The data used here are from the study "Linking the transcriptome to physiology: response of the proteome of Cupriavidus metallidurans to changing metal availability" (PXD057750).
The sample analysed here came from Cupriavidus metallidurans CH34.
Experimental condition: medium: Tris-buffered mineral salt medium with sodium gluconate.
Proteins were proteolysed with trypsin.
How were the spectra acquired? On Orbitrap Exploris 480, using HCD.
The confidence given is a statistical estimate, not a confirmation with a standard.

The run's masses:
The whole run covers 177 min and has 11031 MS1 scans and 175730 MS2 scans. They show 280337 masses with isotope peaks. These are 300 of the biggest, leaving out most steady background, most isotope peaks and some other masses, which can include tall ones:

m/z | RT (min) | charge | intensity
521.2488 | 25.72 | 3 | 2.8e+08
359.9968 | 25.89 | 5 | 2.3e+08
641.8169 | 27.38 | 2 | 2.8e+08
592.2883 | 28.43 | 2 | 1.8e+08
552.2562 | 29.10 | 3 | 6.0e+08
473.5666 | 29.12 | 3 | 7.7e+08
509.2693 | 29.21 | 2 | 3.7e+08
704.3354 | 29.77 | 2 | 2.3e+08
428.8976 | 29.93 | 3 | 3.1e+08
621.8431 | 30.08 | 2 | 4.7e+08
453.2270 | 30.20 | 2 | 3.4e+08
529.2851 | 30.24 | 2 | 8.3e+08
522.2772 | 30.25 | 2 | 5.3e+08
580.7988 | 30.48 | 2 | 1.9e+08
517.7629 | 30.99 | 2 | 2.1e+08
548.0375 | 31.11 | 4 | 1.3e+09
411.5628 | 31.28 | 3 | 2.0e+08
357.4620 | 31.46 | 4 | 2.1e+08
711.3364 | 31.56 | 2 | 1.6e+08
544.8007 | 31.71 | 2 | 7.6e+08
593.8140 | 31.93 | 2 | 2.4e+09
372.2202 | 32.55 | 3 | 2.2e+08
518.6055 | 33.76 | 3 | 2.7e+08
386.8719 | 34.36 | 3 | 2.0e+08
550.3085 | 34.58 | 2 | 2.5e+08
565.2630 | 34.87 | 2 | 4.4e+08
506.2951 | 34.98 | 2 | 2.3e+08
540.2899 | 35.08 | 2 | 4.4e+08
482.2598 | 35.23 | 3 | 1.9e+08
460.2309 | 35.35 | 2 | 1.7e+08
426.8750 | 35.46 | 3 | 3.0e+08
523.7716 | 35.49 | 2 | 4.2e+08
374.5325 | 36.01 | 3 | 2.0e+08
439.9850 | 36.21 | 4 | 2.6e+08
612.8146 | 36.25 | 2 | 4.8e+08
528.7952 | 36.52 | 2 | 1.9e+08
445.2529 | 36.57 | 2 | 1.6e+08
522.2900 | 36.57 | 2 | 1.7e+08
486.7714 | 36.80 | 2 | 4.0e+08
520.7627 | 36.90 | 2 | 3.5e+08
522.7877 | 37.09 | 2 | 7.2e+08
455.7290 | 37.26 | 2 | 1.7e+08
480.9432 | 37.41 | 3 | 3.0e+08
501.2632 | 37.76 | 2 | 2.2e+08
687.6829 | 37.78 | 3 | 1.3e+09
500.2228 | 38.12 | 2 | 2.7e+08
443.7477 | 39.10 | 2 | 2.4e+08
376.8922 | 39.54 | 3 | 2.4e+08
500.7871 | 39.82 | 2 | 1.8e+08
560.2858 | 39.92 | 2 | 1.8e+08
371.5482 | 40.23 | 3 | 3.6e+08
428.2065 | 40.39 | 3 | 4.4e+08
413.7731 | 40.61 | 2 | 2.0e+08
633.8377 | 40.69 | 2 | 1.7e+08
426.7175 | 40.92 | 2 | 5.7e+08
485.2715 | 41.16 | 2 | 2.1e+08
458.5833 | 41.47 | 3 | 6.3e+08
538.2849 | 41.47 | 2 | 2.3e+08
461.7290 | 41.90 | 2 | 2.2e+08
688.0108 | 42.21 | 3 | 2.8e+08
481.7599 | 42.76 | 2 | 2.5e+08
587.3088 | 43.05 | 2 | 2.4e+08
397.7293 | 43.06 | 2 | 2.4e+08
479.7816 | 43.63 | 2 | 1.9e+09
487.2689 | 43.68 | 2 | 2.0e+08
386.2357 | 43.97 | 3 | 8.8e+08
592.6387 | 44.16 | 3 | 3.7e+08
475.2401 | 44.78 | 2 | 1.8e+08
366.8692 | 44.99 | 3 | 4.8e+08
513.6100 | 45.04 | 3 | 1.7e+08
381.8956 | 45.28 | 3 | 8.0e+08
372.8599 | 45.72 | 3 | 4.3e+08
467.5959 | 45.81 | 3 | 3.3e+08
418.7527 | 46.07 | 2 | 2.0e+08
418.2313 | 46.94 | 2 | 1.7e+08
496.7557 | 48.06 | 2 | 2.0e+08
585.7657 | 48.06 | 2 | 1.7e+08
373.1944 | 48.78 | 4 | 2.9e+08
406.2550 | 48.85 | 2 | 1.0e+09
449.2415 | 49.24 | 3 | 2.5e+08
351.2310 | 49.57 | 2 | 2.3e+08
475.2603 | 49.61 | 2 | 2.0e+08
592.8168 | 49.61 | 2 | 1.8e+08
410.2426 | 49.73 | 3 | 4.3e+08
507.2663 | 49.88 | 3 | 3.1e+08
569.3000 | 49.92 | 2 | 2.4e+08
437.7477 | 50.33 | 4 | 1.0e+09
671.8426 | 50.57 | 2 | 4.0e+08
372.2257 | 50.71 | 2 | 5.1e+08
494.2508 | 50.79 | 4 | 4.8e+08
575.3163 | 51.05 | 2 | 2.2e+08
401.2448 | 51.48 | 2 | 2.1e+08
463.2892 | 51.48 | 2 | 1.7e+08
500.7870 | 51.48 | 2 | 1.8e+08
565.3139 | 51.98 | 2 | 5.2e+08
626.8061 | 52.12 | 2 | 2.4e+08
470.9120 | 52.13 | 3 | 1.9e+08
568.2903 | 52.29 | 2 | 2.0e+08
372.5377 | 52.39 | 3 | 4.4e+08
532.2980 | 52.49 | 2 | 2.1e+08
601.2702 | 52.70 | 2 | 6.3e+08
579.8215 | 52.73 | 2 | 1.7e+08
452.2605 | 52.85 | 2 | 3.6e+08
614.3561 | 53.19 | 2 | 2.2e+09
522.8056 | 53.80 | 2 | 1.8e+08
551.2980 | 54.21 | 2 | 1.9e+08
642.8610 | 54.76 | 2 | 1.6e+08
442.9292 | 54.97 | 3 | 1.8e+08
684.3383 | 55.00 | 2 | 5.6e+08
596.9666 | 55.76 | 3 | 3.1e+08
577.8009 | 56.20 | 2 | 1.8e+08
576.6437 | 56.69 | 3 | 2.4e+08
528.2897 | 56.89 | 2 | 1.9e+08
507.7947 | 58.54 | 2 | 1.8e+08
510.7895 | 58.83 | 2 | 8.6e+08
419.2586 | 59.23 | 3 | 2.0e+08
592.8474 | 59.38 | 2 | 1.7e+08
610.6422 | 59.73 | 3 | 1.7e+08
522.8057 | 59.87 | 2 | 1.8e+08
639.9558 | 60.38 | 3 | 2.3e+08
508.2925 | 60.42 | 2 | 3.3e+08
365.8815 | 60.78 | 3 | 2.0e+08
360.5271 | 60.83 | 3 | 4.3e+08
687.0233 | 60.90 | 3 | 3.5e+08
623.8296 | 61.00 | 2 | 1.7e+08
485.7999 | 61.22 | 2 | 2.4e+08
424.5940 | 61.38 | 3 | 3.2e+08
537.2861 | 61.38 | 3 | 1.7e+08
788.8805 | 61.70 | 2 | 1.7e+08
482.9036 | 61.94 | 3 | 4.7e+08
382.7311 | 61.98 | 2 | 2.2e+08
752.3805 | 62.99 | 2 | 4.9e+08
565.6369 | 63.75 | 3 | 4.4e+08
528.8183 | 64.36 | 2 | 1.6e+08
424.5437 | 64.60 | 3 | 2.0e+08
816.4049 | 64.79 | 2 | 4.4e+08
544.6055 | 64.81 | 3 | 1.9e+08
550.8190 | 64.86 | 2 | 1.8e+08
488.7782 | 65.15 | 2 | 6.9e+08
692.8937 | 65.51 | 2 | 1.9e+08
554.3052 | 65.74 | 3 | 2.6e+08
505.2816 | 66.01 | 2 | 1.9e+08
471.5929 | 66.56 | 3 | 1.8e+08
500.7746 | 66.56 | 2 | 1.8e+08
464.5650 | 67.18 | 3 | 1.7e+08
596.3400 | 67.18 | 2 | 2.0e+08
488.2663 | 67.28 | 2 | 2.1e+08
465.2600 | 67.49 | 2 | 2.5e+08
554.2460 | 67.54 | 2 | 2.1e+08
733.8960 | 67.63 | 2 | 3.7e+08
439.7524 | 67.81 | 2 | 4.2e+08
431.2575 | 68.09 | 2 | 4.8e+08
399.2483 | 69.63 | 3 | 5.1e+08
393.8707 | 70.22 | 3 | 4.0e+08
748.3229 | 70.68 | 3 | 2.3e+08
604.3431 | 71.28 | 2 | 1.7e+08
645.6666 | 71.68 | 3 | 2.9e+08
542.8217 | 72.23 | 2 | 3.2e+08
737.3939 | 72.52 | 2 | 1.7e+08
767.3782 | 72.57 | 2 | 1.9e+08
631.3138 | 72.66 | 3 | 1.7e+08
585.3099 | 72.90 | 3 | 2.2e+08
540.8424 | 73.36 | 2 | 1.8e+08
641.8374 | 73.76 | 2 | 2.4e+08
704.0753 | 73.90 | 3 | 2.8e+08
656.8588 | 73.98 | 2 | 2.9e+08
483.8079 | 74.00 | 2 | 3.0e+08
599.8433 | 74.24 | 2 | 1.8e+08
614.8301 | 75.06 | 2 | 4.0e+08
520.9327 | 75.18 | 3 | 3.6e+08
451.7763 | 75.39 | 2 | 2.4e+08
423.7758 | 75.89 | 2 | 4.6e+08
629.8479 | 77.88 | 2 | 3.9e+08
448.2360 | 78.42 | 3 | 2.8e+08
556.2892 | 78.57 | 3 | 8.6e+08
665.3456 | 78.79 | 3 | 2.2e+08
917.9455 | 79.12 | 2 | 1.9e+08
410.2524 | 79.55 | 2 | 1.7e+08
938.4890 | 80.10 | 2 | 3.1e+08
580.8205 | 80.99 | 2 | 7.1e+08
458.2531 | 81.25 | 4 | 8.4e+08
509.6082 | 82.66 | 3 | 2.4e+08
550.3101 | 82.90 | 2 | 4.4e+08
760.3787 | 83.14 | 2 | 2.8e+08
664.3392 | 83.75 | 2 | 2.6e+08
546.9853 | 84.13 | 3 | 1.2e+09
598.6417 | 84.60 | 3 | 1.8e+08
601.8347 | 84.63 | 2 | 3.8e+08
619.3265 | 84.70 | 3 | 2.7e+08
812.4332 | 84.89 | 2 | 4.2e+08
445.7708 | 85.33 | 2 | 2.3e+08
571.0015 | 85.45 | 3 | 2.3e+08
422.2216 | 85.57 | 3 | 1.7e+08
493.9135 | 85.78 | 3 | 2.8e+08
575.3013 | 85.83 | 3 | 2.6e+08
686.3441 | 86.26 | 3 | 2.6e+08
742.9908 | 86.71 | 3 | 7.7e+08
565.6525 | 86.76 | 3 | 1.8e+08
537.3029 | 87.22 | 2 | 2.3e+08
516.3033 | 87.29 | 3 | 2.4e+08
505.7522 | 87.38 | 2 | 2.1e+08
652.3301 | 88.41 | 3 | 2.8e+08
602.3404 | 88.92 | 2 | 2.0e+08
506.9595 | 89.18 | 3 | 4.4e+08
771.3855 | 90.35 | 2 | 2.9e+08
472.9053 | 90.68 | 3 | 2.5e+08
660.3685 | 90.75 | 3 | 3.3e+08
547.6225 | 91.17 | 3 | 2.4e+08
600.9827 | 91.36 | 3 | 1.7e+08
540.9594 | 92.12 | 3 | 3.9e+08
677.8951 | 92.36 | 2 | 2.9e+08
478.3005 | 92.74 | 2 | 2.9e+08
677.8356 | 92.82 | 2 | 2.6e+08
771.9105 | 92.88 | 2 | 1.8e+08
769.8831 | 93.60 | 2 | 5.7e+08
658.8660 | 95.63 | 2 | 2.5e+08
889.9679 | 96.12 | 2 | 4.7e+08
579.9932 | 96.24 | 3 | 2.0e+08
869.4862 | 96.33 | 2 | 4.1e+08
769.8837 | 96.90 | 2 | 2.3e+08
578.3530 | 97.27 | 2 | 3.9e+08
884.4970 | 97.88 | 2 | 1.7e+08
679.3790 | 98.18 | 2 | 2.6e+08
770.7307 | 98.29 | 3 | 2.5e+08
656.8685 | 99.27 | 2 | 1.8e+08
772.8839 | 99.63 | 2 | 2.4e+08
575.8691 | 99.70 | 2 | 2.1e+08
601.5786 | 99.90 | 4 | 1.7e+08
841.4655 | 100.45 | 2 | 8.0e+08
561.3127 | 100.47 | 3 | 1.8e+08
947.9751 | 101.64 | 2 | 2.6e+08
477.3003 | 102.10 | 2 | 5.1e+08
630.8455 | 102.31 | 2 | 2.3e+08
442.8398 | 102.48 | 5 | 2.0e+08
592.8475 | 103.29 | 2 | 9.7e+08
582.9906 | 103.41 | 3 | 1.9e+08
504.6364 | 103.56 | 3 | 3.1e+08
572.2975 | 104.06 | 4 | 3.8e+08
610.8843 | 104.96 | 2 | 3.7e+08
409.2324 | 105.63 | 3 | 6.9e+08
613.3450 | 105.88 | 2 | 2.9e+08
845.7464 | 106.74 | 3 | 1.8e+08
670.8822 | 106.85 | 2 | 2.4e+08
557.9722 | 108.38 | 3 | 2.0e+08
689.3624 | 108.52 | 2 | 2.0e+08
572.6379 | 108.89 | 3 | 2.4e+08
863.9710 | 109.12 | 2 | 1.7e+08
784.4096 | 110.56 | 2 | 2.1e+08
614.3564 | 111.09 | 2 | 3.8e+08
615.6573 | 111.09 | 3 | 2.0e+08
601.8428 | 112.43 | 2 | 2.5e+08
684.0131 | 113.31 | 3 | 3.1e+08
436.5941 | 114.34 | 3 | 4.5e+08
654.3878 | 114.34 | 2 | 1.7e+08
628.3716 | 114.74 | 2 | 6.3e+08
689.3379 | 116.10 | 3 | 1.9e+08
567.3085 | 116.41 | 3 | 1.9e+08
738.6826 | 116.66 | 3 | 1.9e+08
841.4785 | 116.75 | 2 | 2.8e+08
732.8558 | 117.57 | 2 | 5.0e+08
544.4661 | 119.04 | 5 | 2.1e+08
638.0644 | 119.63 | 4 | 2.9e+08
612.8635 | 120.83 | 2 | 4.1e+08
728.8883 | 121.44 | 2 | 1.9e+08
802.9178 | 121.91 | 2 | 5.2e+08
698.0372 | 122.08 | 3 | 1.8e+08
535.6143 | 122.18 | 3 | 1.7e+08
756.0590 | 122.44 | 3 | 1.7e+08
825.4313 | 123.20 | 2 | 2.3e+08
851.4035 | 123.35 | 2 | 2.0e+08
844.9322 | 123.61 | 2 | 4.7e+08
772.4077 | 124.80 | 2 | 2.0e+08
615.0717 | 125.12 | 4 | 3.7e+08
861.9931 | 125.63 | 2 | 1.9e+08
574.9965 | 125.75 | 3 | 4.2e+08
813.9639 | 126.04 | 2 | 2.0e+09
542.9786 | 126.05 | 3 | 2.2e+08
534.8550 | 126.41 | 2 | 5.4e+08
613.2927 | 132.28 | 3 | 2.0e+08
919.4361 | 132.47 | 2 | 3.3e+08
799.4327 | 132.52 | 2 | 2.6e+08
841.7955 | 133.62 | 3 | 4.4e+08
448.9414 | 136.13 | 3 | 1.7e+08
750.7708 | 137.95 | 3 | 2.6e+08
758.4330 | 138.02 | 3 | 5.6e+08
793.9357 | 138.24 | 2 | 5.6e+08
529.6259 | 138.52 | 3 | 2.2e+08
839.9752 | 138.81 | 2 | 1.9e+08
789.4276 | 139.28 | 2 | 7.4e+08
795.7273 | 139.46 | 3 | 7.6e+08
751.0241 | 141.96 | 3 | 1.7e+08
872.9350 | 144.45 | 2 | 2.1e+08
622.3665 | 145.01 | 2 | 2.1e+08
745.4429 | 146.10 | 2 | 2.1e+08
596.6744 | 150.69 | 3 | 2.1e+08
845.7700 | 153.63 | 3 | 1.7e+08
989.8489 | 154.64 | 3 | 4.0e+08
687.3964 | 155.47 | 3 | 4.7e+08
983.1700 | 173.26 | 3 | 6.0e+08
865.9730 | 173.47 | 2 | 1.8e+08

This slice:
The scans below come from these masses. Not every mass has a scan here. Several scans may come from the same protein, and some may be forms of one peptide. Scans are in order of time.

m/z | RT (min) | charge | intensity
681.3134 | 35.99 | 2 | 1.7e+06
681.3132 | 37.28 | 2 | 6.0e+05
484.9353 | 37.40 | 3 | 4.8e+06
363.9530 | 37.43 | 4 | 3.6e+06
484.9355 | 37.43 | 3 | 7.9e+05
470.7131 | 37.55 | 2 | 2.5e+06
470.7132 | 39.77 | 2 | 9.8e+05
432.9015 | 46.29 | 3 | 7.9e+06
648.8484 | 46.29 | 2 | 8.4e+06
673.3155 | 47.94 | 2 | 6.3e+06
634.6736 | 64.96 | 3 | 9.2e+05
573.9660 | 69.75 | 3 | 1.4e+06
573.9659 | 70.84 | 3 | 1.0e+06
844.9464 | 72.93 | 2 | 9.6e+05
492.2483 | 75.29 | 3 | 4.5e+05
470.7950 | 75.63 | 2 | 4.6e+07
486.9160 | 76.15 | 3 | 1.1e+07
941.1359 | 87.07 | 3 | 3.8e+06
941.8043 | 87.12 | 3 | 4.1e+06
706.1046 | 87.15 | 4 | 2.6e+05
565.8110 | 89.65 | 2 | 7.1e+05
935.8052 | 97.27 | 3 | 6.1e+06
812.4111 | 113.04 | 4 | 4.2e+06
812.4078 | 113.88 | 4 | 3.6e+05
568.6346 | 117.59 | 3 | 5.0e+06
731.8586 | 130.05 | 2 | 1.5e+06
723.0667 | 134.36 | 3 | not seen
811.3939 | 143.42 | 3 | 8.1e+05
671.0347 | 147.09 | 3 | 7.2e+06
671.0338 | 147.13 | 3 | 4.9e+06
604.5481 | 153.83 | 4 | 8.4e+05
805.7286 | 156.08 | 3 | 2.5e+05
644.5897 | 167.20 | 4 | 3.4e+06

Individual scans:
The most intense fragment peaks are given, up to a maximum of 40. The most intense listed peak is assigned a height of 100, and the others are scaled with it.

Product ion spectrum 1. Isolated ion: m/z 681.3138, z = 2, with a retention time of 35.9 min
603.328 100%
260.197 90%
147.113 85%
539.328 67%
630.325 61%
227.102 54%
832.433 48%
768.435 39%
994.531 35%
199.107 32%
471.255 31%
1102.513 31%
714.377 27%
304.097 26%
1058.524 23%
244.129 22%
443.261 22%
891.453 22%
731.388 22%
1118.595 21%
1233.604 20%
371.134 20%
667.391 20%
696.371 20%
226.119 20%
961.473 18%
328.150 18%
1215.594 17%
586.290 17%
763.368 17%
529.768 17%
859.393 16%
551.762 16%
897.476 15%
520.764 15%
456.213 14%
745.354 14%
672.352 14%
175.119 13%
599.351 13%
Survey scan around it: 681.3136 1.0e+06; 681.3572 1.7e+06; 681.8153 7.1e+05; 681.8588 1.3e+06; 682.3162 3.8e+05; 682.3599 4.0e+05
Best hit: MGDPETQPIM(+15.99)AR
Chance of being right: 99%
Labelled peaks: y_1 175.119, y_5 603.328, y_6 731.388, y_7 832.433, y_8 961.473, y_9 1058.524, y_9 2+ 529.768, b_3 304.097, y_5-CH4SO 539.328, y_6-CH4SO 667.391, y_7-CH4SO 768.435, y_8-CH4SO 897.476, y_9-CH4SO 994.531, y_9-H2O 2+ 520.764, internal PET 328.150

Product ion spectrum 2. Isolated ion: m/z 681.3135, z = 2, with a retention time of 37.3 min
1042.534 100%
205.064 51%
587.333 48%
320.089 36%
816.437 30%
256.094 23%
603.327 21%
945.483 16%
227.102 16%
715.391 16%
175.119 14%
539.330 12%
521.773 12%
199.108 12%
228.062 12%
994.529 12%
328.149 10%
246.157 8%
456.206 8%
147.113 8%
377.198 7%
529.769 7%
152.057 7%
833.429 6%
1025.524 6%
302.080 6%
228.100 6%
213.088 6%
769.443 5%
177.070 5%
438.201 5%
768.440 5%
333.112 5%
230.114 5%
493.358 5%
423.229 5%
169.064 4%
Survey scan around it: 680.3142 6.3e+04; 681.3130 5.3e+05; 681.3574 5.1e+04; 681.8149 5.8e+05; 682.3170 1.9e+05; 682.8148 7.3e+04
Best hit: M(+15.99)GDPETQPIMAR
Chance of being right: 99%
Labelled peaks: y_1 175.119, y_2 246.157, y_3 377.198, y_5 587.333, y_6 715.391, y_7 816.437, y_8 945.483, y_9 1042.534, y_9 2+ 521.773, b_2 205.064, b_3 320.089, b_3-CH4SO 256.094, b_3-H2O 302.080, a_2 177.070, internal PE-CO 199.108, internal DP 213.088, internal PE 227.102, internal TQ 230.114, internal PET 328.149, internal PETQ 456.206

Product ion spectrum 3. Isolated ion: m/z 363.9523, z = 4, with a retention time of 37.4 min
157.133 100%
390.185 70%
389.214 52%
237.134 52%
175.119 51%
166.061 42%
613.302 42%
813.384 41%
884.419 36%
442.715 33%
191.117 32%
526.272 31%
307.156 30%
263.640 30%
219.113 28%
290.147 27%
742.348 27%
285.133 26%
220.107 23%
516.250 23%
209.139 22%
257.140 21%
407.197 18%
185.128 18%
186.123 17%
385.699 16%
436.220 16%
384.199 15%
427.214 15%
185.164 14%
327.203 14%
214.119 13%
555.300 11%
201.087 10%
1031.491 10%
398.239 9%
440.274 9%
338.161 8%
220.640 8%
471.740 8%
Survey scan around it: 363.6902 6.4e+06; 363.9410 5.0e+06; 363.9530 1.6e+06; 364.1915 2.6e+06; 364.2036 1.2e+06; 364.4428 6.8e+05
Best hit: NVLALATSQDHKR
Chance of being right: 99%
Labelled peaks: y_1 175.119, y_3 440.274, y_3 2+ 220.640, y_4 555.300, y_6 2+ 385.699, y_7 2+ 436.220, y_8 2+ 471.740, b_2 214.119, b_3 327.203, b_4 398.239, y_7-H2O 2+ 427.214, a_2 186.123
Looks chimeric with: AIVHFAAESHVDR (4+), giving b_2 185.128, y_2 290.147, y_3 389.214, y_4 526.272, y_5 613.302, y_6 742.348, y_7 813.384, y_8 884.419, y_9 1031.491

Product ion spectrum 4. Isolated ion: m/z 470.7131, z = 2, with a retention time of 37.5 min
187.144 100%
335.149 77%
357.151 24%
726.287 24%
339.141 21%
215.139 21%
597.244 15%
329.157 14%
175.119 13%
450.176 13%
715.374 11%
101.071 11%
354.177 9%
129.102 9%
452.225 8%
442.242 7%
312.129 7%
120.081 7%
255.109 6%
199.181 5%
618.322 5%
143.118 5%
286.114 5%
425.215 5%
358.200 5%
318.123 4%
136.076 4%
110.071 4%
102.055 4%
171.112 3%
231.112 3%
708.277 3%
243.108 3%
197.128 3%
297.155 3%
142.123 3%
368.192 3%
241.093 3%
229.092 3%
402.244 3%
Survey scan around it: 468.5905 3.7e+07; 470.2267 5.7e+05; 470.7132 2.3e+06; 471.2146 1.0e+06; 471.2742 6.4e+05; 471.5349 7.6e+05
Best hit: TLEFN(+0.98)C(+57.02)R
Chance of being right: 99%
Labelled peaks: y_1 175.119, y_2 335.149, y_3 450.176, y_4 597.244, y_5 726.287, b_2 215.139, y_2-NH3 318.123, y_5-H2O 708.277, b_2-H2O 197.128, a_2 187.144, Imm-E 102.055, Imm-F 120.081

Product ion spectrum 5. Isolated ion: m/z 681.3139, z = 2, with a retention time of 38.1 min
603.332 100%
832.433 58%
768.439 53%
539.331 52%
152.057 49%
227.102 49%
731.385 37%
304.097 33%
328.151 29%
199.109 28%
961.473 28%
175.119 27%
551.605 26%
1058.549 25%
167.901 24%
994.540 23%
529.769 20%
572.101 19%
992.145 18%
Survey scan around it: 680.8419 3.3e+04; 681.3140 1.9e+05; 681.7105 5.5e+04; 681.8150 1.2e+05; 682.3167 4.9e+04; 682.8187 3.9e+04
The same precursor as scan 1, but 2 min later. Shared peaks include that scan's b_3, y_1, y_5, y_6, y_7, y_8 and y_9 2+.
Best hit: MGDPETQPIM(+15.99)AR
Chance of being right: 99%
Labelled peaks: y_1 175.119, y_5 603.332, y_6 731.385, y_7 832.433, y_8 961.473, y_9 2+ 529.769, b_3 304.097, y_5-CH4SO 539.331, y_7-CH4SO 768.439, internal PE-CO 199.109, internal PE 227.102, internal PET 328.151

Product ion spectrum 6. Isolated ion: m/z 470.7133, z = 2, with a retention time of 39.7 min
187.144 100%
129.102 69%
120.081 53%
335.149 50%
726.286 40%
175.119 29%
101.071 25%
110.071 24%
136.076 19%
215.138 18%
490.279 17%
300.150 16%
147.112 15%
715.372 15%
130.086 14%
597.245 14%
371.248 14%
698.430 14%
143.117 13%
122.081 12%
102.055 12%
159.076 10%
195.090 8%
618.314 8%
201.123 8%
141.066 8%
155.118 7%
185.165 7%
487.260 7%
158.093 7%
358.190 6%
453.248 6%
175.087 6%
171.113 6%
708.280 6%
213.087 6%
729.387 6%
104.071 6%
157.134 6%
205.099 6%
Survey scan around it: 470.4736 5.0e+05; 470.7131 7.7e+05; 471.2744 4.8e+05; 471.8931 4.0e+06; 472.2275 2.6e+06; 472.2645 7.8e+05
The same precursor as scan 4, but 2 min later. Recurring here: scan 4's b_2, y_1, y_2, y_4 and y_5.
Best hit: TLEFN(+0.98)C(+57.02)R
Chance of being right: 98%
Labelled peaks: y_1 175.119, y_2 335.149, y_4 597.245, y_5 726.286, b_2 215.138, y_1-NH3 158.093, y_5-H2O 708.280, a_2 187.144, Imm-E 102.055, Imm-F 120.081

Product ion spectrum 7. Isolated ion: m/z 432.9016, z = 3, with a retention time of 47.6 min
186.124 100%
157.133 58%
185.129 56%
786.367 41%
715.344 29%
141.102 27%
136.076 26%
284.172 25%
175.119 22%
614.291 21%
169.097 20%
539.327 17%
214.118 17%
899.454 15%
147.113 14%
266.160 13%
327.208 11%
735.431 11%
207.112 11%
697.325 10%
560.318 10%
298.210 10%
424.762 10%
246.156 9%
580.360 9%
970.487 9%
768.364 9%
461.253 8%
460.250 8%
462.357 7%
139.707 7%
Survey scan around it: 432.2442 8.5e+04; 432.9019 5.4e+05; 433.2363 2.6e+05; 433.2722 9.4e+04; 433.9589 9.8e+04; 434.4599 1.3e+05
Relative to scan 3, this peptide measures about 156.10 Da lighter. Shared peaks include that scan's b_2 and b_3. Shifted by that mass: that scan's y_3 to 284.172 (y_2 here).
Best hit: NVLALATSQDHK
Chance of being right: 99%
Labelled peaks: y_1 147.113, y_2 284.172, y_5 614.291, y_6 715.344, y_7 786.367, y_8 899.454, y_9 970.487, b_2 214.118, b_3 327.208, y_2-H2O 266.160, y_6-H2O 697.325, y_7-H2O 768.364, a_2 186.124, internal LA-CO 157.133, internal LA 185.129, internal LAL 298.210

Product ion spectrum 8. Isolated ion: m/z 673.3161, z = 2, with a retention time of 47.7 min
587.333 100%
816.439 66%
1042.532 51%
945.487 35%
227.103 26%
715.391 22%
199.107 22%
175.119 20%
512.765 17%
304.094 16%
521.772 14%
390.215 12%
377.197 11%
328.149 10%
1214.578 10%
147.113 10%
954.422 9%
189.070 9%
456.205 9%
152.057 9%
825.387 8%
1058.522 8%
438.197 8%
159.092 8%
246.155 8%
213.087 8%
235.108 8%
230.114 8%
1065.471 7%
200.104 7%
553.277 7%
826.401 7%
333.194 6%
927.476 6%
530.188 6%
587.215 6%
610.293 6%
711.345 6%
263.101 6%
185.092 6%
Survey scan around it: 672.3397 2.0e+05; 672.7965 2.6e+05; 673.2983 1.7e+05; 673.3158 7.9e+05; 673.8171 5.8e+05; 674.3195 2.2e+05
Against scan 2, this peptide measures about 15.99 Da lighter. Shared peaks include scan 2's y_2, y_3, y_5, y_6, y_7, y_8, y_9 and y_9 2+. Shifted by that mass: scan 2's b_2 to 189.070, b_3 to 304.094.
Best hit: MGDPETQPIMAR
Chance of being right: 99%
Labelled peaks: y_1 175.119, y_2 246.155, y_3 377.197, y_5 587.333, y_6 715.391, y_7 816.439, y_8 945.487, y_9 1042.532, y_9 2+ 521.772, y_11 1214.578, b_2 189.070, b_3 304.094, b_5 530.188, y_8-H2O 927.476, y_9-H2O 2+ 512.765, internal DP-CO 185.092, internal PE-CO 199.107, internal DP 213.087, internal PE 227.103, internal TQ 230.114, internal PET 328.149
Looks chimeric with: FDQENTGYGWK (2+), giving y_1 147.113, b_2 263.101, y_2 333.194, y_3 390.215, y_4 553.277, y_6 711.345, y_7 825.387

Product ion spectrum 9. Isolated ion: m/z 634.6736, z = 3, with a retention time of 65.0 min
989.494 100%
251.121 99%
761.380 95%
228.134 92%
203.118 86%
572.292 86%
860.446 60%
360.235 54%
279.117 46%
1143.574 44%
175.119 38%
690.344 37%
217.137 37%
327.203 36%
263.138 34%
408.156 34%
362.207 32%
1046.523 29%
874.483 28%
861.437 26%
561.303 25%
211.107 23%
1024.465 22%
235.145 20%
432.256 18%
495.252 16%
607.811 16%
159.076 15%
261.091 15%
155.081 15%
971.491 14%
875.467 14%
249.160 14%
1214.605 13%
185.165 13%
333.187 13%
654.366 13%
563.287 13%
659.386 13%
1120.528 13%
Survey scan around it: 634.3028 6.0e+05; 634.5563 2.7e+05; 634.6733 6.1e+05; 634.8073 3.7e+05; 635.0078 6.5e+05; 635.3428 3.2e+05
Best hit: VQVVYVAPGNGGTALDK(+58.01)R
Chance of being right: 35%
Not ruled out: another sequence or form - 65%
Labelled peaks: y_1 175.119, y_8 875.467, y_9 989.494, y_9 2+ 495.252, y_10 1046.523, y_11 1143.574, y_11 2+ 572.292, y_12 1214.605, y_12 2+ 607.811, b_2 228.134, b_3 327.203, y_9-H2O 971.491, y_11-H2O 2+ 563.287, b_2-NH3 211.107, internal VVY 362.207

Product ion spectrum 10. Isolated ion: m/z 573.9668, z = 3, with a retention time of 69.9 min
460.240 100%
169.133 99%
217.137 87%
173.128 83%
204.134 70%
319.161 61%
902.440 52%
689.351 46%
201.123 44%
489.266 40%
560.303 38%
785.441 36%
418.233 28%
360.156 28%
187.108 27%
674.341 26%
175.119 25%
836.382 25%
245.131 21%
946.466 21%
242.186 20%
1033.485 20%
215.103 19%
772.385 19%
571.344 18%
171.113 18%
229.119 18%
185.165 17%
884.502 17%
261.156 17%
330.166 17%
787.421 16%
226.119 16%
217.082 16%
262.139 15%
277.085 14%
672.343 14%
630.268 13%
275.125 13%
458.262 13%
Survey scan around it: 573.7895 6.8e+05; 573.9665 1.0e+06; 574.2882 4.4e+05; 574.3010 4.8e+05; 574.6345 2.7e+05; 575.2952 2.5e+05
Best hit: LKTDLVDVM(+15.99)EAAVDGK
Chance of being right: 99%
Labelled peaks: y_2 204.134, y_3 319.161, y_4 418.233, y_5 489.266, y_6 560.303, y_7 689.351, y_8 836.382, b_2 242.186, b_4 458.262, b_5 571.344, b_7 785.441, b_8 884.502, y_2-NH3 187.108, y_8-CH4SO 772.385, internal TDL 330.166

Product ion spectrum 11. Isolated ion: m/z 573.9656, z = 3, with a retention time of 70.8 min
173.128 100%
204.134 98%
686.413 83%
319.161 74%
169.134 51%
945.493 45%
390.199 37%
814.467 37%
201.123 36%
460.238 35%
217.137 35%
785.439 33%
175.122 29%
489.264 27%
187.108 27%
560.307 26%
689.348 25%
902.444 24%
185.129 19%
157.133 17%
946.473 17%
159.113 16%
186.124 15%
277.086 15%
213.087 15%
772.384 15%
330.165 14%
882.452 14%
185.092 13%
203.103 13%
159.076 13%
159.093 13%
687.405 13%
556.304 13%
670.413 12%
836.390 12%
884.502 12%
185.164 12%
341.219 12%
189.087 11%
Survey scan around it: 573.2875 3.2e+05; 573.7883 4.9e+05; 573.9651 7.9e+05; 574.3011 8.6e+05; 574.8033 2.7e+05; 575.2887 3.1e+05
Same precursor as scan 10. The peaks in common include scan 10's b_7, b_8, y_2, y_3, y_5, y_6, y_7 and y_8.
Best hit: LKTDLVDVM(+15.99)EAAVDGK
Chance of being right: 99%
Labelled peaks: y_2 204.134, y_3 319.161, y_5 489.264, y_6 560.307, y_7 689.348, y_8 836.390, b_6 670.413, b_7 785.439, b_8 884.502, y_2-H2O 186.124, y_2-NH3 187.108, y_8-CH4SO 772.384, internal TDL 330.165

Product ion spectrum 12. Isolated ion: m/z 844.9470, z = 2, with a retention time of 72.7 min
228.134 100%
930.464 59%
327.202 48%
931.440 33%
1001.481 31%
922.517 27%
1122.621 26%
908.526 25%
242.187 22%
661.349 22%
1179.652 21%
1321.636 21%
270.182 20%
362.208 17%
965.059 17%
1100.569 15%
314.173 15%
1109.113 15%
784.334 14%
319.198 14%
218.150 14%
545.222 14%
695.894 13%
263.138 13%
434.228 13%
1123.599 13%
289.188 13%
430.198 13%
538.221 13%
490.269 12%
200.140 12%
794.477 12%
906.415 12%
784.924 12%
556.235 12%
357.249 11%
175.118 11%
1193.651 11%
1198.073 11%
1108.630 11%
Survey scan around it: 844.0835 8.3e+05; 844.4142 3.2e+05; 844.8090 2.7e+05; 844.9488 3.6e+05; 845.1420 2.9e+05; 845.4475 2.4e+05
Best hit: VQVVYVAPGN(+0.98)GGTALDK
Chance of being right: 85%
Not ruled out: another sequence or form - 15%
Labelled peaks: y_7 661.349, y_10 930.464, y_11 1001.481, y_12 1100.569, b_2 228.134, b_3 327.202, a_2 200.140, internal VVY 362.208, internal QVVY 490.269

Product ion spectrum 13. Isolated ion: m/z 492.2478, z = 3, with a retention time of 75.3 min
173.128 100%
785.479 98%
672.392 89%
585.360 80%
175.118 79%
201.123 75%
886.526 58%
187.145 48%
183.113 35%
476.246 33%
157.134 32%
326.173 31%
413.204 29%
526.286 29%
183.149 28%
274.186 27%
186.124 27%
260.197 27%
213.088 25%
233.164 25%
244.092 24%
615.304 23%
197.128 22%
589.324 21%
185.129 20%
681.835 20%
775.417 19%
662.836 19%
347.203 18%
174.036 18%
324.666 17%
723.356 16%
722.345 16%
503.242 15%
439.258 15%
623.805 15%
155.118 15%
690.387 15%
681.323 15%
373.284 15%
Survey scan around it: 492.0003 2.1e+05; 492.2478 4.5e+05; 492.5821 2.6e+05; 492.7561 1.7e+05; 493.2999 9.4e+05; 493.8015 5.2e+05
Best hit: LDQIELDW(+15.99)DRR
Chance of being right: 60%
Not ruled out: another sequence or form - 40%
Labelled peaks: y_1 175.118, y_4 2+ 324.666, y_7 2+ 503.242, y_9 2+ 623.805, y_10 2+ 681.323, y_9-NH3 2+ 615.304, a_2 201.123

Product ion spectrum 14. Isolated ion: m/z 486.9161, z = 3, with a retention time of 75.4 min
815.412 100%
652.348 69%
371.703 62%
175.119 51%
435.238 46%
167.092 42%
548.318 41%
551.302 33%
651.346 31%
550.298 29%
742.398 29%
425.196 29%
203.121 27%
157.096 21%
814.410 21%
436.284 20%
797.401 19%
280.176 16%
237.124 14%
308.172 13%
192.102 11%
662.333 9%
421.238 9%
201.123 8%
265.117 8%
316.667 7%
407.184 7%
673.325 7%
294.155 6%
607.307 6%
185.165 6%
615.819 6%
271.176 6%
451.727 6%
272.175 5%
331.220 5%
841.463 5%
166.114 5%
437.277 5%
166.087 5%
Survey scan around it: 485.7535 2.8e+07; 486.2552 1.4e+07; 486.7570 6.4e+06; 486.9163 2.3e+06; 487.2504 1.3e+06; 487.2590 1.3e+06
Best hit: LDQIELDWDRR
Chance of being right: 90%
Labelled peaks: y_1 175.119, y_2 331.220, y_2 2+ 166.114, y_4 2+ 316.667, y_9 2+ 615.819, y_10 2+ 673.325, y_9-NH3 2+ 607.307, a_2 201.123

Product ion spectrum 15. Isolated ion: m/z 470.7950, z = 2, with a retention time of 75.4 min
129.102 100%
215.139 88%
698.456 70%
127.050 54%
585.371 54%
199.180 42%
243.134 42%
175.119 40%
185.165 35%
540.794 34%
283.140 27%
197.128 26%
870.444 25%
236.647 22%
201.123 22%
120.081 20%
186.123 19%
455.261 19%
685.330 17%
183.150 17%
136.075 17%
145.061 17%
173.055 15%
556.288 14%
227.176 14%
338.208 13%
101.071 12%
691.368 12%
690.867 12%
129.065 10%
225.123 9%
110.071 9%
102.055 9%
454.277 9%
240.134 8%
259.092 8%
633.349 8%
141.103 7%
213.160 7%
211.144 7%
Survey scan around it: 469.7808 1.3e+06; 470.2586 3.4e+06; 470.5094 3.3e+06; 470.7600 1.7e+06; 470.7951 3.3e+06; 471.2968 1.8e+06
Best hit: EIILPTVR
Chance of being right: 99%
Labelled peaks: y_1 175.119, y_4 2+ 236.647, y_5 585.371, y_6 698.456, b_2 243.134, y_4-H2O 454.277, y_4-NH3 455.261, b_2-H2O 225.123, b_3-H2O 338.208, a_1 102.055, a_2 215.139

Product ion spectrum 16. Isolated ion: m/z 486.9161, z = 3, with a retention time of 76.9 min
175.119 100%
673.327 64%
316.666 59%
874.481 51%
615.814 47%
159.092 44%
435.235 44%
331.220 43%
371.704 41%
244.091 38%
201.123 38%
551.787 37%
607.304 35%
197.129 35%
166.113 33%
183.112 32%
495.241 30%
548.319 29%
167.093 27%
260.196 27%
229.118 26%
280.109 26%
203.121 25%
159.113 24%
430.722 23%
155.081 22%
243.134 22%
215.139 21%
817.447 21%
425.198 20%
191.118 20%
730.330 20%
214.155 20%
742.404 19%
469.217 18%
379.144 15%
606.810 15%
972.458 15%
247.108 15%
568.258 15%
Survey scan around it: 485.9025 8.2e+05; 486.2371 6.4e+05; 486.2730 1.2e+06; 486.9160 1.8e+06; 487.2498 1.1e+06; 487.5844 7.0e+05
Same precursor as scan 14, but 2 min later. Recurring here: scan 14's y_1, y_2, y_2 2+, y_4 2+, y_9 2+ and y_10 2+.
Best hit: LDQIELDWDRR
Chance of being right: 99%
Labelled peaks: y_1 175.119, y_2 331.220, y_2 2+ 166.113, y_4 2+ 316.666, y_6 2+ 430.722, y_7 2+ 495.241, y_8 2+ 551.787, y_9 2+ 615.814, y_10 2+ 673.327, b_2 229.118, y_5-NH3 730.330, y_7-NH3 972.458, y_9-H2O 2+ 606.810, y_9-NH3 2+ 607.304, a_2 201.123, internal IE-CO 215.139, internal IE 243.134, internal DQ 244.091, Imm-W 159.092

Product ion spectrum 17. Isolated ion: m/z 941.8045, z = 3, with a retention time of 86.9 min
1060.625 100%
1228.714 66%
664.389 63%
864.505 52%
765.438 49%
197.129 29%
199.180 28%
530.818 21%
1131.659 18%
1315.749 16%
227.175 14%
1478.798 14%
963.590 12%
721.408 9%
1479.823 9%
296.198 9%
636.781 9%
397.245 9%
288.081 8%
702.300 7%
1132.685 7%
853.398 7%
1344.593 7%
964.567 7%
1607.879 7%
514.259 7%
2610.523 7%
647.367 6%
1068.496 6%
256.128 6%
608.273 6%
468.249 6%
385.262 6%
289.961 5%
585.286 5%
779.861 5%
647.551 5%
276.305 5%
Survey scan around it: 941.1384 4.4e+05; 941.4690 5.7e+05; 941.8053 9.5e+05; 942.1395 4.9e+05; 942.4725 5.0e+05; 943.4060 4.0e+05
Best hit: LLDGDAGPNTGGM(+15.99)GAYSPAPVVTPALHAR via the M+2 peak
Chance of being right: 98%
Labelled peaks: y_6 664.389, y_7 765.438, y_8 864.505, y_10 1060.625, y_10 2+ 530.818, y_11 1131.659, y_12 1228.714, y_13 1315.749, y_14 1478.798, b_2 227.175, b_6 585.286, b_9 853.398, b_12 1068.496, y_6-NH3 647.367, a_2 199.180, internal PV 197.129, internal SPA 256.128, internal DGD 288.081, internal PVV 296.198, internal PVVT 397.245

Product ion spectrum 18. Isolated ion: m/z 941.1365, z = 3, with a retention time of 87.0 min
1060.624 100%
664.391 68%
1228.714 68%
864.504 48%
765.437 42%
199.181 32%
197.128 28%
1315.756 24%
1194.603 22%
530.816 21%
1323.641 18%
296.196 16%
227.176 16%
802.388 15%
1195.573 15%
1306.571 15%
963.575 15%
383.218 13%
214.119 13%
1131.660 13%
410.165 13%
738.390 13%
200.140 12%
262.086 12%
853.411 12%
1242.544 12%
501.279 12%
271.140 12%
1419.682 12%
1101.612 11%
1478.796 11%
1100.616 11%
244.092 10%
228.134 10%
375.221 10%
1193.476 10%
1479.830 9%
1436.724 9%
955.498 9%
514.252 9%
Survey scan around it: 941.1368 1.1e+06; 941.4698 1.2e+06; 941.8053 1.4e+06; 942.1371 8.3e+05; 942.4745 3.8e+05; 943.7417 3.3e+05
Best hit: LLDGDAGPNTGGM(+15.99)GAYSPAPVVTPALHAR
Chance of being right: 90%
Labelled peaks: y_3 383.218, y_6 664.391, y_7 765.437, y_8 864.504, y_9 963.575, y_10 1060.624, y_10 2+ 530.816, y_11 1131.660, y_12 1228.714, y_13 1315.756, y_14 1478.796, b_2 227.176, b_5 514.252, b_9 853.411, a_2 199.181, internal PV 197.128, internal GDA 244.092, internal GGM(+15.99) 262.086, internal PVV 296.196

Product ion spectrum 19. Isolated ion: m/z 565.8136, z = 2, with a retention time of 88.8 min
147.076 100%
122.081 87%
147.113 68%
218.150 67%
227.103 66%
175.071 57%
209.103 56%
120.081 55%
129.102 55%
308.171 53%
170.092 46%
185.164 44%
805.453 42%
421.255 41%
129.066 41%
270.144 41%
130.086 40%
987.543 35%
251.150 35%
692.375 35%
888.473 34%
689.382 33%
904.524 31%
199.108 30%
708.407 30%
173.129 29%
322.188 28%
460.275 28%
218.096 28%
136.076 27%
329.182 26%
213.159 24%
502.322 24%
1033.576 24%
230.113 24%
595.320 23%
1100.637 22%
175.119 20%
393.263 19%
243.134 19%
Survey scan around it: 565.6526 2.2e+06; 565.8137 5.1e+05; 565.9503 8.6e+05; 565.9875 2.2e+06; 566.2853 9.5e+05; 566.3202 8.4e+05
Best hit: PEVLAAFVER
Chance of being right: 99%
Labelled peaks: y_1 175.119, y_6 692.375, y_7 805.453, y_8 904.524, y_9 1033.576, b_2 227.103, a_2 199.108, Imm-F 120.081

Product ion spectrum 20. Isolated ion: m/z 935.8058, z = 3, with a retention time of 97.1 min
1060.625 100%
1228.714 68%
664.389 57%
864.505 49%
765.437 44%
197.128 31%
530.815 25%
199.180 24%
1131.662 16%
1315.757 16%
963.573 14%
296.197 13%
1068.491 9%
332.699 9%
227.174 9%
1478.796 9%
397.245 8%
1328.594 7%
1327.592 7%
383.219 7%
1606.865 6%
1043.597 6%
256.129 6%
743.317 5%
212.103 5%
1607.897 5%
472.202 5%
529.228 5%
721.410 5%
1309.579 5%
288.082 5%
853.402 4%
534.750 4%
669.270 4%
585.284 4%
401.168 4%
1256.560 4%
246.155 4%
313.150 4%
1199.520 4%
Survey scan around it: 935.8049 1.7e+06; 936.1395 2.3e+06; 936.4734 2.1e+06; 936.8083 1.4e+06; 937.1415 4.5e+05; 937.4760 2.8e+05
Against scan 18, this peptide measures about 15.99 Da lighter. Shared peaks include that scan's y_8, y_9, y_10, y_10 2+, y_11, y_12, y_13 and y_14.
Best hit: LLDGDAGPNTGGMGAYSPAPVVTPALHAR
Chance of being right: 99%
Labelled peaks: y_2 246.155, y_3 383.219, y_6 664.389, y_6 2+ 332.699, y_7 765.437, y_8 864.505, y_9 963.573, y_10 1060.625, y_10 2+ 530.815, y_11 1131.662, y_12 1228.714, y_13 1315.757, y_14 1478.796, y_16 1606.865, b_2 227.174, b_6 585.284, b_9 853.402, b_12 1068.491, b_13 1199.520, b_14 1256.560, b_15 1327.592, y_10-NH3 1043.597, b_15-H2O 1309.579, a_2 199.180, internal PV 197.128, internal PN 212.103, internal SPA 256.129, internal DGD 288.082, internal PVV 296.197, internal PNT 313.150, internal PVVT 397.245, internal LDGD 401.168, b_15 M+1 1328.594

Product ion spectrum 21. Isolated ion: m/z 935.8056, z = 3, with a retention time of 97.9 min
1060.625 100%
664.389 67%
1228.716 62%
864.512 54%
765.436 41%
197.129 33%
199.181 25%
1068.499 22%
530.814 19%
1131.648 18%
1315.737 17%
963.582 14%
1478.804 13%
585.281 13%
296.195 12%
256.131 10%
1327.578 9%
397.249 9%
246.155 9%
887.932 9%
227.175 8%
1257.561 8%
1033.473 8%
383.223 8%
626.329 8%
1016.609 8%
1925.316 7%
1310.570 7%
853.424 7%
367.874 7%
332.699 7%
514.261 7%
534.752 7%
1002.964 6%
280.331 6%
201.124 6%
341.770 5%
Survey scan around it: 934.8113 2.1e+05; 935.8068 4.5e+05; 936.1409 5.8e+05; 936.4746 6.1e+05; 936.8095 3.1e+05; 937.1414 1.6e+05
Same precursor as scan 20. Shared peaks include scan 20's y_8, y_9, y_10, y_10 2+, y_11, y_12, y_13 and y_14.
Best hit: LLDGDAGPNTGGMGAYSPAPVVTPALHAR
Chance of being right: 90%
Labelled peaks: y_2 246.155, y_6 664.389, y_6 2+ 332.699, y_7 765.436, y_7 2+ 383.223, y_8 864.512, y_9 963.582, y_10 1060.625, y_10 2+ 530.814, y_11 1131.648, y_12 1228.716, y_13 1315.737, y_14 1478.804, b_2 227.175, b_6 585.281, b_12 1068.499, b_15 1327.578, b_15-NH3 1310.570, a_2 199.181, internal PV 197.129, internal VT 201.124, internal SPA 256.131, internal PVV 296.195

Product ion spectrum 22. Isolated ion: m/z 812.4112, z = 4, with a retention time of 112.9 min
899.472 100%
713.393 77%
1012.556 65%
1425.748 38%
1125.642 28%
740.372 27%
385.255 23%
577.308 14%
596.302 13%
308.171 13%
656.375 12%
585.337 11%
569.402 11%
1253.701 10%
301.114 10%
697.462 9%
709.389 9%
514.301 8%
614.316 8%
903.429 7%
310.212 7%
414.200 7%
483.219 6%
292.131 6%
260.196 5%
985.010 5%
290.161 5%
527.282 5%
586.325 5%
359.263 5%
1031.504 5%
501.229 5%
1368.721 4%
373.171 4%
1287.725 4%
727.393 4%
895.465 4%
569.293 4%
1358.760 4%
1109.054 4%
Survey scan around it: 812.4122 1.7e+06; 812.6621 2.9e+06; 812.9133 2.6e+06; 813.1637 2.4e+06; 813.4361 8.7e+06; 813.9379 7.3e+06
Best hit: HGIPTAYYQTFSDAAGAHAYIDAQGAPIVIK
Chance of being right: 90%
Labelled peaks: y_2 260.196, y_3 359.263, y_5 569.402, y_7 697.462, y_12 1287.725, y_13 1358.760, b_3 308.171, b_6 577.308, b_7 740.372, b_8 903.429, b_9 1031.504, b_3-H2O 290.161

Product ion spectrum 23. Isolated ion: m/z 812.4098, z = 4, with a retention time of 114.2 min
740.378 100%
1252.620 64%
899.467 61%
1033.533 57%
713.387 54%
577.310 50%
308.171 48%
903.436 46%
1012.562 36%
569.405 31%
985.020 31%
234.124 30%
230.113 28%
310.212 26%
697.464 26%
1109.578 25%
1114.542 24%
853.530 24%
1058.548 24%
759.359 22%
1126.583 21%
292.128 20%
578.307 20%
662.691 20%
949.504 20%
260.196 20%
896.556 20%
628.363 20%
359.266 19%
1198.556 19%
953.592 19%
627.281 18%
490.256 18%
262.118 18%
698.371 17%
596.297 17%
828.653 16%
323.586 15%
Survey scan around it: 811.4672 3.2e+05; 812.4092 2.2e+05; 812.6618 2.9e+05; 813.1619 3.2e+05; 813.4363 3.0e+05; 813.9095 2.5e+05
The same precursor as scan 22. The peaks in common include that scan's b_3, b_6, b_7, b_8, y_2, y_3, y_5 and y_7.
Best hit: HGIPTAYYQTFSDAAGAHAYIDAQGAPIVIK
Chance of being right: 90%
Labelled peaks: y_2 260.196, y_3 359.266, y_5 569.405, y_7 697.464, y_9 896.556, b_3 308.171, b_6 577.310, b_7 740.378, b_8 903.436, b_10-H2O 1114.542, internal PIV 310.212

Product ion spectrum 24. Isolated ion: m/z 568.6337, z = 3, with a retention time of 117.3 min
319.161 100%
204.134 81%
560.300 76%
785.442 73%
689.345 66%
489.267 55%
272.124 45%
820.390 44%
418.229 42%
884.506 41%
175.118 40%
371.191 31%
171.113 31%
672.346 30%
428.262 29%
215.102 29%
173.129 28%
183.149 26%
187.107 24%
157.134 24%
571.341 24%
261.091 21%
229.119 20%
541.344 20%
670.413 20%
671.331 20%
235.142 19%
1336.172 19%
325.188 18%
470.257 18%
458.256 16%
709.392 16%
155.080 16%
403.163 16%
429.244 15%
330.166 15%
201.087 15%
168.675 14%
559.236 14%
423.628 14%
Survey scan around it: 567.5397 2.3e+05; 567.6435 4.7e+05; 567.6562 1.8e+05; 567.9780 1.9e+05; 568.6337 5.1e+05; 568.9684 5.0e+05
Against scan 11, the neutral mass is about 16.00 Da lighter. Shared peaks include that scan's b_6, b_7, b_8, y_2, y_3, y_5, y_6 and y_7. Shifted by that mass: that scan's y_8 to 820.390.
Best hit: LKTDLVDVMEAAVDGK
Chance of being right: 99%
Labelled peaks: y_2 204.134, y_3 319.161, y_4 418.229, y_5 489.267, y_6 560.300, y_7 689.345, y_8 820.390, b_4 458.256, b_5 571.341, b_6 670.413, b_7 785.442, b_8 884.506, y_2-NH3 187.107, y_7-H2O 671.331, internal AV 171.113, internal EA 201.087, internal VD 215.102, internal DL 229.119, internal ME 261.091, internal EAA 272.124, internal TDL 330.166, internal EAAV 371.191, internal MEAA 403.163

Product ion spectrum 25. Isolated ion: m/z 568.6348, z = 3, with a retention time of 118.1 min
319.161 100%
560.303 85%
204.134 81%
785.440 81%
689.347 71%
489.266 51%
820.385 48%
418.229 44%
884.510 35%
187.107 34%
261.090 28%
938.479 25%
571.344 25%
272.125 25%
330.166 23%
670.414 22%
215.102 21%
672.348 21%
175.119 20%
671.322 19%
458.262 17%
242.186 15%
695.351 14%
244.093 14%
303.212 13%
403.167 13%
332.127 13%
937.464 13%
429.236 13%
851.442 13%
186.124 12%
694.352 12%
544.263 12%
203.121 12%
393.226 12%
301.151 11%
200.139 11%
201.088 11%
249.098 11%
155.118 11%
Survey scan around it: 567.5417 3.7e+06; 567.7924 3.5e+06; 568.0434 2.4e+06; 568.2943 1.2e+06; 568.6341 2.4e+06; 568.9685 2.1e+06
Same precursor as scan 24. The peaks in common include scan 24's b_8, y_2, y_3, y_4, y_5, y_6, y_7 and y_8.
Best hit: LKTDLVDVMEAAVDGK
Chance of being right: 99%
Labelled peaks: y_2 204.134, y_3 319.161, y_4 418.229, y_5 489.266, y_6 560.303, y_7 689.347, y_8 820.385, b_2 242.186, b_4 458.262, b_5 571.344, b_6 670.414, b_7 785.440, b_7 2+ 393.226, b_8 884.510, y_2-H2O 186.124, y_2-NH3 187.107, y_3-H2O 301.151, internal EA 201.088, internal VD 215.102, internal ME 261.090, internal EAA 272.125, internal TDL 330.166, internal MEA 332.127, internal MEAA 403.167, internal TDLV 429.236

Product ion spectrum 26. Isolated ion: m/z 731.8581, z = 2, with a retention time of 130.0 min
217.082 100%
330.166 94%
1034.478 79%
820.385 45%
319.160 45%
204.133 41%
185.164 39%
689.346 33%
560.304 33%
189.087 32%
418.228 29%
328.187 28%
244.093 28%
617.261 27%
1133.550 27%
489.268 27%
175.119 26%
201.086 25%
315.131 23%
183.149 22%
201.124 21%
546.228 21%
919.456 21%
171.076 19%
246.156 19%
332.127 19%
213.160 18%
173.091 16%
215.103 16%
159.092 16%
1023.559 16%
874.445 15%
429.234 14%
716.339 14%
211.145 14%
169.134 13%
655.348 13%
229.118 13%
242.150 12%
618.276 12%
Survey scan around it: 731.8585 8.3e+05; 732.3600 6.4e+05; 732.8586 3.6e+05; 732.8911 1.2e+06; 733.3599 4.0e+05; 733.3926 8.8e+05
Against scan 24, this peptide measures about 241.18 Da lighter. The peaks in common include scan 24's y_2, y_3, y_4, y_5, y_6, y_7 and y_8. Shifted by that mass: that scan's b_4 to 217.082 (b_2 here), b_5 to 330.166 (b_3 here), b_6 to 429.234 (b_4 here).
Best hit: TDLVDVMEAAVDGK
Chance of being right: 99%
Labelled peaks: y_2 204.133, y_3 319.160, y_4 418.228, y_5 489.268, y_6 560.304, y_7 689.346, y_8 820.385, y_9 919.456, y_10 1034.478, y_11 1133.550, b_2 217.082, b_3 330.166, b_4 429.234, a_2 189.087, internal EA-CO 173.091, internal LV-CO 185.164, internal EA 201.086, internal DL-CO 201.124, internal LV 213.160, internal VD 215.103, internal DL 229.118, internal AAV 242.150, internal DLV 328.187, internal MEA 332.127

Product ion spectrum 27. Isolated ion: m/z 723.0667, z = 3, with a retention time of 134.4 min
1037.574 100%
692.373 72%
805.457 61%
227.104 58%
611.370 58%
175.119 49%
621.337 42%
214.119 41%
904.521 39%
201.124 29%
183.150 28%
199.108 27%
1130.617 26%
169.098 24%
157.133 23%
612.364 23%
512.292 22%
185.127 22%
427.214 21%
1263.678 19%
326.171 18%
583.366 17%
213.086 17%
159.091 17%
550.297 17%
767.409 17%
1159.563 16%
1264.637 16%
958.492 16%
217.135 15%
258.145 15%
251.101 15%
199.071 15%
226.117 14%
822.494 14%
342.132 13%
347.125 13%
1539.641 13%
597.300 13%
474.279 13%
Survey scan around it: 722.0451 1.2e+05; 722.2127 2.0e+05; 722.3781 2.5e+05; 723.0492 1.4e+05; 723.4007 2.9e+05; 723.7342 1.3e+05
Relative to scan 19, the neutral mass is about 1036.57 Da heavier. Shared peaks include that scan's y_1, y_6, y_7 and y_8. Moved by the same mass: that scan's b_2 to 1263.678 (b_11 here).
Best hit: RLQNVPLTDPEVLAAFVER
Chance of being right: 99%
Labelled peaks: y_1 175.119, y_4 550.297, y_5 621.337, y_6 692.373, y_7 805.457, y_8 904.521, y_10 1130.617, b_4 512.292, b_5 611.370, b_9 1037.574, b_11 1263.678, a_5 583.366, internal LA-CO 157.133, internal LA 185.127, internal PE-CO 199.108, internal DP 213.086, internal NV 214.119, internal PE 227.104, internal PEV 326.171, internal DPE 342.132

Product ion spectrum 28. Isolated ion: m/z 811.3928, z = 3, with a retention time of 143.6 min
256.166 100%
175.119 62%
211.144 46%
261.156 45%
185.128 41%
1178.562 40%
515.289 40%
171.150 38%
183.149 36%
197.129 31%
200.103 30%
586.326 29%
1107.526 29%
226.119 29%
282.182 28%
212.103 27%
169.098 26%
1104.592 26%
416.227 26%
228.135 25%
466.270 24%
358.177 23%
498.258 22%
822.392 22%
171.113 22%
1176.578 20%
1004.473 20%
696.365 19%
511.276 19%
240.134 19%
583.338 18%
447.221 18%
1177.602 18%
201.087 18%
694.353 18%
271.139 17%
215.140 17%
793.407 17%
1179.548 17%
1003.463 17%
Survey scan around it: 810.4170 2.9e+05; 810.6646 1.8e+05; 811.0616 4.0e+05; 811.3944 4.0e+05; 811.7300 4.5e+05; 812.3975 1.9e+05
Best hit: GVVVAM(+15.99)TLEEAHAAVDMMLADNK via the M+1 peak
Chance of being right: 85%
Not ruled out: another sequence or form - 15%
Labelled peaks: y_2 261.156, y_4 447.221, y_7 822.392, y_10 1107.526, y_11 1178.562, y_18 2+ 1003.463, b_3 256.166, y_3-H2O 358.177

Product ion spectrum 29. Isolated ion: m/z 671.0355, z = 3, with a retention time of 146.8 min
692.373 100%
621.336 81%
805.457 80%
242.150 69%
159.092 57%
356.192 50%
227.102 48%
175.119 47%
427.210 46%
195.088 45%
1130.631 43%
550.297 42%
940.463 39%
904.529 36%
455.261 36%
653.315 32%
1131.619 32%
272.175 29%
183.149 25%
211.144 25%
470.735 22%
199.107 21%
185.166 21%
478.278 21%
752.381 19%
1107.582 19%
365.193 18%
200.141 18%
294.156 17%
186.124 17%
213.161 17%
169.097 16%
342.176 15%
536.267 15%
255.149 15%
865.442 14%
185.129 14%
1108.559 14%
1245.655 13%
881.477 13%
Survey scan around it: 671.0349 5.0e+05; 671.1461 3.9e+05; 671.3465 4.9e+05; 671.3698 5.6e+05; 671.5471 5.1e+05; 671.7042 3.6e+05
Relative to scan 27, this peptide measures about 156.09 Da lighter. The peaks in common include scan 27's y_1, y_4, y_5, y_6, y_7, y_8 and y_10. Shifted by that mass: that scan's b_4 to 356.192 (b_3 here), b_9 to 881.477 (b_8 here), b_11 to 1107.582 (b_10 here).
Best hit: LQNVPLTDPEVLAAFVER
Chance of being right: 99%
Labelled peaks: y_1 175.119, y_4 550.297, y_5 621.336, y_6 692.373, y_7 805.457, y_8 904.529, y_10 1130.631, y_11 1245.655, b_2 242.150, b_3 356.192, b_4 455.261, b_8 881.477, b_10 1107.582, internal PL-CO 183.149, internal LA 185.129, internal VL-CO 185.166, internal PE-CO 199.107, internal PL 211.144, internal VL 213.161, internal PE 227.102, internal QNV 342.176, internal PLTDPE 653.315
Looks chimeric with: GHVALAQLC(+57.02)IDHLDLDELVWIPTGHSWQK (5+), giving b_2 195.088, b_3 294.156, b_4 365.193, b_5 478.278, y_8 940.463

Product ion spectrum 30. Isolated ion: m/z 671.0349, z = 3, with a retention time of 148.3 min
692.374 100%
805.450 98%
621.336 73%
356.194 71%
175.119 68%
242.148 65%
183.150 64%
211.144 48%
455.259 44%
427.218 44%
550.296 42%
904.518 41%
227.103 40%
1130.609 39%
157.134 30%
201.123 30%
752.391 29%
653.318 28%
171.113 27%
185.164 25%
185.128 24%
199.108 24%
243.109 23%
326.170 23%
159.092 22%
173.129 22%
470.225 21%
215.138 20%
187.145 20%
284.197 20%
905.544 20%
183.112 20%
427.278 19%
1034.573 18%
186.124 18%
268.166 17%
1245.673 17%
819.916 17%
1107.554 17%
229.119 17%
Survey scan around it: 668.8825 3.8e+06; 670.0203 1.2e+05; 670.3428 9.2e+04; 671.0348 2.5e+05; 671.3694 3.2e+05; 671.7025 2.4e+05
The same precursor as scan 29, but 2 min later. Recurring here: that scan's b_4, y_1, y_4, y_5, y_6, y_7, y_8 and y_10.
Best hit: LQNVPLTDPEVLAAFVER
Chance of being right: 99%
Labelled peaks: y_1 175.119, y_4 550.296, y_5 621.336, y_6 692.374, y_7 805.450, y_8 904.518, y_10 1130.609, b_2 242.148, b_3 356.194, b_4 455.259, b_10 1107.554, internal LA-CO 157.134, internal PL-CO 183.150, internal LA 185.128, internal LT-CO 187.145, internal PE-CO 199.108, internal EV-CO 201.123, internal PL 211.144, internal LT 215.138, internal PE 227.103, internal EV 229.119, internal QN 243.109, internal VLA 284.197, internal PEV 326.170, internal PLTD 427.218

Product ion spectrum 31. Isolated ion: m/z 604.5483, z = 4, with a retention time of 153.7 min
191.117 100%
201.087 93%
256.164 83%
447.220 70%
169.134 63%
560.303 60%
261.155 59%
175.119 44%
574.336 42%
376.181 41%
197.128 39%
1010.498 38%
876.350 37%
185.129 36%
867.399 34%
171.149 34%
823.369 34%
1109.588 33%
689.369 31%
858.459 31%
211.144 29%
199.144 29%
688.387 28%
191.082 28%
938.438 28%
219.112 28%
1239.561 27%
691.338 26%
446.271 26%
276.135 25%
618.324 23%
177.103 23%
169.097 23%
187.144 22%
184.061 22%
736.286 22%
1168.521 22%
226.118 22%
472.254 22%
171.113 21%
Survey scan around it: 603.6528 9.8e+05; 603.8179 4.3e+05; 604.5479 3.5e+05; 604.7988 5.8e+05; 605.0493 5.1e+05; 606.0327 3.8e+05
Best hit: GVVVAMTLEEAHAAVDMMLADNK
Chance of being right: 90%
Labelled peaks: y_2 261.155, y_3 376.181, y_4 447.220, y_5 560.303, y_6 691.338, b_3 256.164

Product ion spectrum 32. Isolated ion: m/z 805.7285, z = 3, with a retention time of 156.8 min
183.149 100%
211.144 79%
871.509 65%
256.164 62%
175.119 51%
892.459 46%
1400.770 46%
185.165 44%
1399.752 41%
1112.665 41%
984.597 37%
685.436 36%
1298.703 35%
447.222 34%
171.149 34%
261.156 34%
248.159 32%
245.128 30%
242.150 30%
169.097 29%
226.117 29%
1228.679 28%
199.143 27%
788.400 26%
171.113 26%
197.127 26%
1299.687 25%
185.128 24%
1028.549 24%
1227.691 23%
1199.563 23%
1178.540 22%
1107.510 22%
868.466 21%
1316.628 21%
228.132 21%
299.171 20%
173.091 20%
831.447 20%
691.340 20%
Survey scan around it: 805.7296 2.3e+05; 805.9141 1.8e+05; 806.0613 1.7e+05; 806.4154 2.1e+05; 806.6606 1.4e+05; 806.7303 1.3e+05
The same neutral mass as scan 31, in a different charge state, but 3 min later. Recurring here: that scan's b_3, y_2, y_4 and y_6.
Best hit: GVVVAMTLEEAHAAVDMMLADNK
Chance of being right: 90%
Labelled peaks: y_2 261.156, y_4 447.222, y_6 691.340, y_10 1107.510, y_11 1178.540, b_3 256.164, b_16-H2O 2+ 788.400

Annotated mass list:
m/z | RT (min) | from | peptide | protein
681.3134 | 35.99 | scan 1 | MGDPETQPIM(+15.99)AR | purD
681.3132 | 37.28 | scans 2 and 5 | M(+15.99)GDPETQPIMAR | purD
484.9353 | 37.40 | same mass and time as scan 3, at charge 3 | NVLALATSQDHKR | purD
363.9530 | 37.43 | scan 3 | NVLALATSQDHKR | purD
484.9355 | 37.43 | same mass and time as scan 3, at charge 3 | NVLALATSQDHKR | purD
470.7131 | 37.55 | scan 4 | TLEFN(+0.98)C(+57.02)R | purD
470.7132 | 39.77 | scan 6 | TLEFN(+0.98)C(+57.02)R | purD
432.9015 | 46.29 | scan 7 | NVLALATSQDHK | purD
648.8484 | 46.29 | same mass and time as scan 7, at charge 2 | NVLALATSQDHK | purD
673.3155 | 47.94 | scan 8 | MGDPETQPIMAR | purD
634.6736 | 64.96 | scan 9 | VQVVYVAPGNGGTALDK(+58.01)R (only a guess) | purD, if the peptide is right
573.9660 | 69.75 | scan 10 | LKTDLVDVM(+15.99)EAAVDGK | purD
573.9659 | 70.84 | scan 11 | LKTDLVDVM(+15.99)EAAVDGK | purD
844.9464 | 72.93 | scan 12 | VQVVYVAPGN(+0.98)GGTALDK | purD
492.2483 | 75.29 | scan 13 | LDQIELDW(+15.99)DRR (uncertain) | purD, if the peptide is right
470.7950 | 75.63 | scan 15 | EIILPTVR | purD
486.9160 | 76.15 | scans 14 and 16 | LDQIELDWDRR | purD
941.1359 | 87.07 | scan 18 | LLDGDAGPNTGGM(+15.99)GAYSPAPVVTPALHAR | purD
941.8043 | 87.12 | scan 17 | LLDGDAGPNTGGM(+15.99)GAYSPAPVVTPALHAR via the M+2 peak | purD
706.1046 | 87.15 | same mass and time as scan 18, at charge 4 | LLDGDAGPNTGGM(+15.99)GAYSPAPVVTPALHAR | purD
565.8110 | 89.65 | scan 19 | PEVLAAFVER | purD
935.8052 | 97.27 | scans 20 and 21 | LLDGDAGPNTGGMGAYSPAPVVTPALHAR | purD
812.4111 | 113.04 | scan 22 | HGIPTAYYQTFSDAAGAHAYIDAQGAPIVIK | purD
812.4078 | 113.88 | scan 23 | HGIPTAYYQTFSDAAGAHAYIDAQGAPIVIK | purD
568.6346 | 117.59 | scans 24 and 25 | LKTDLVDVMEAAVDGK | purD
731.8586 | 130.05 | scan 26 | TDLVDVMEAAVDGK | purD
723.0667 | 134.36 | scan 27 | RLQNVPLTDPEVLAAFVER | purD
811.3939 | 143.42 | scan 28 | GVVVAM(+15.99)TLEEAHAAVDMMLADNK via the M+1 peak | purD
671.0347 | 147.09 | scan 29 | LQNVPLTDPEVLAAFVER | purD
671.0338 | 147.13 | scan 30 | LQNVPLTDPEVLAAFVER | purD
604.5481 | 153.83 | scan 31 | GVVVAMTLEEAHAAVDMMLADNK | purD
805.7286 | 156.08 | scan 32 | GVVVAMTLEEAHAAVDMMLADNK | purD
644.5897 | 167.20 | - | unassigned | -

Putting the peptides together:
- Scans 1, 2, 3, 4, 5, 6, 7, 8, 10, 11, 12, 14, 15, 16, 17, 18, 19, 20, 21, 22, 23, 24, 25, 26, 27, 28, 29, 30, 31 and 32: 15 peptides of Phosphoribosylamine--glycine ligase (purD, Q1LQA6). These scans cover residues 25-60, 113-143, 152-174, 203-244, 248-255 and 282-327 of its 422 residues. Scans 9 and 13 may belong here too.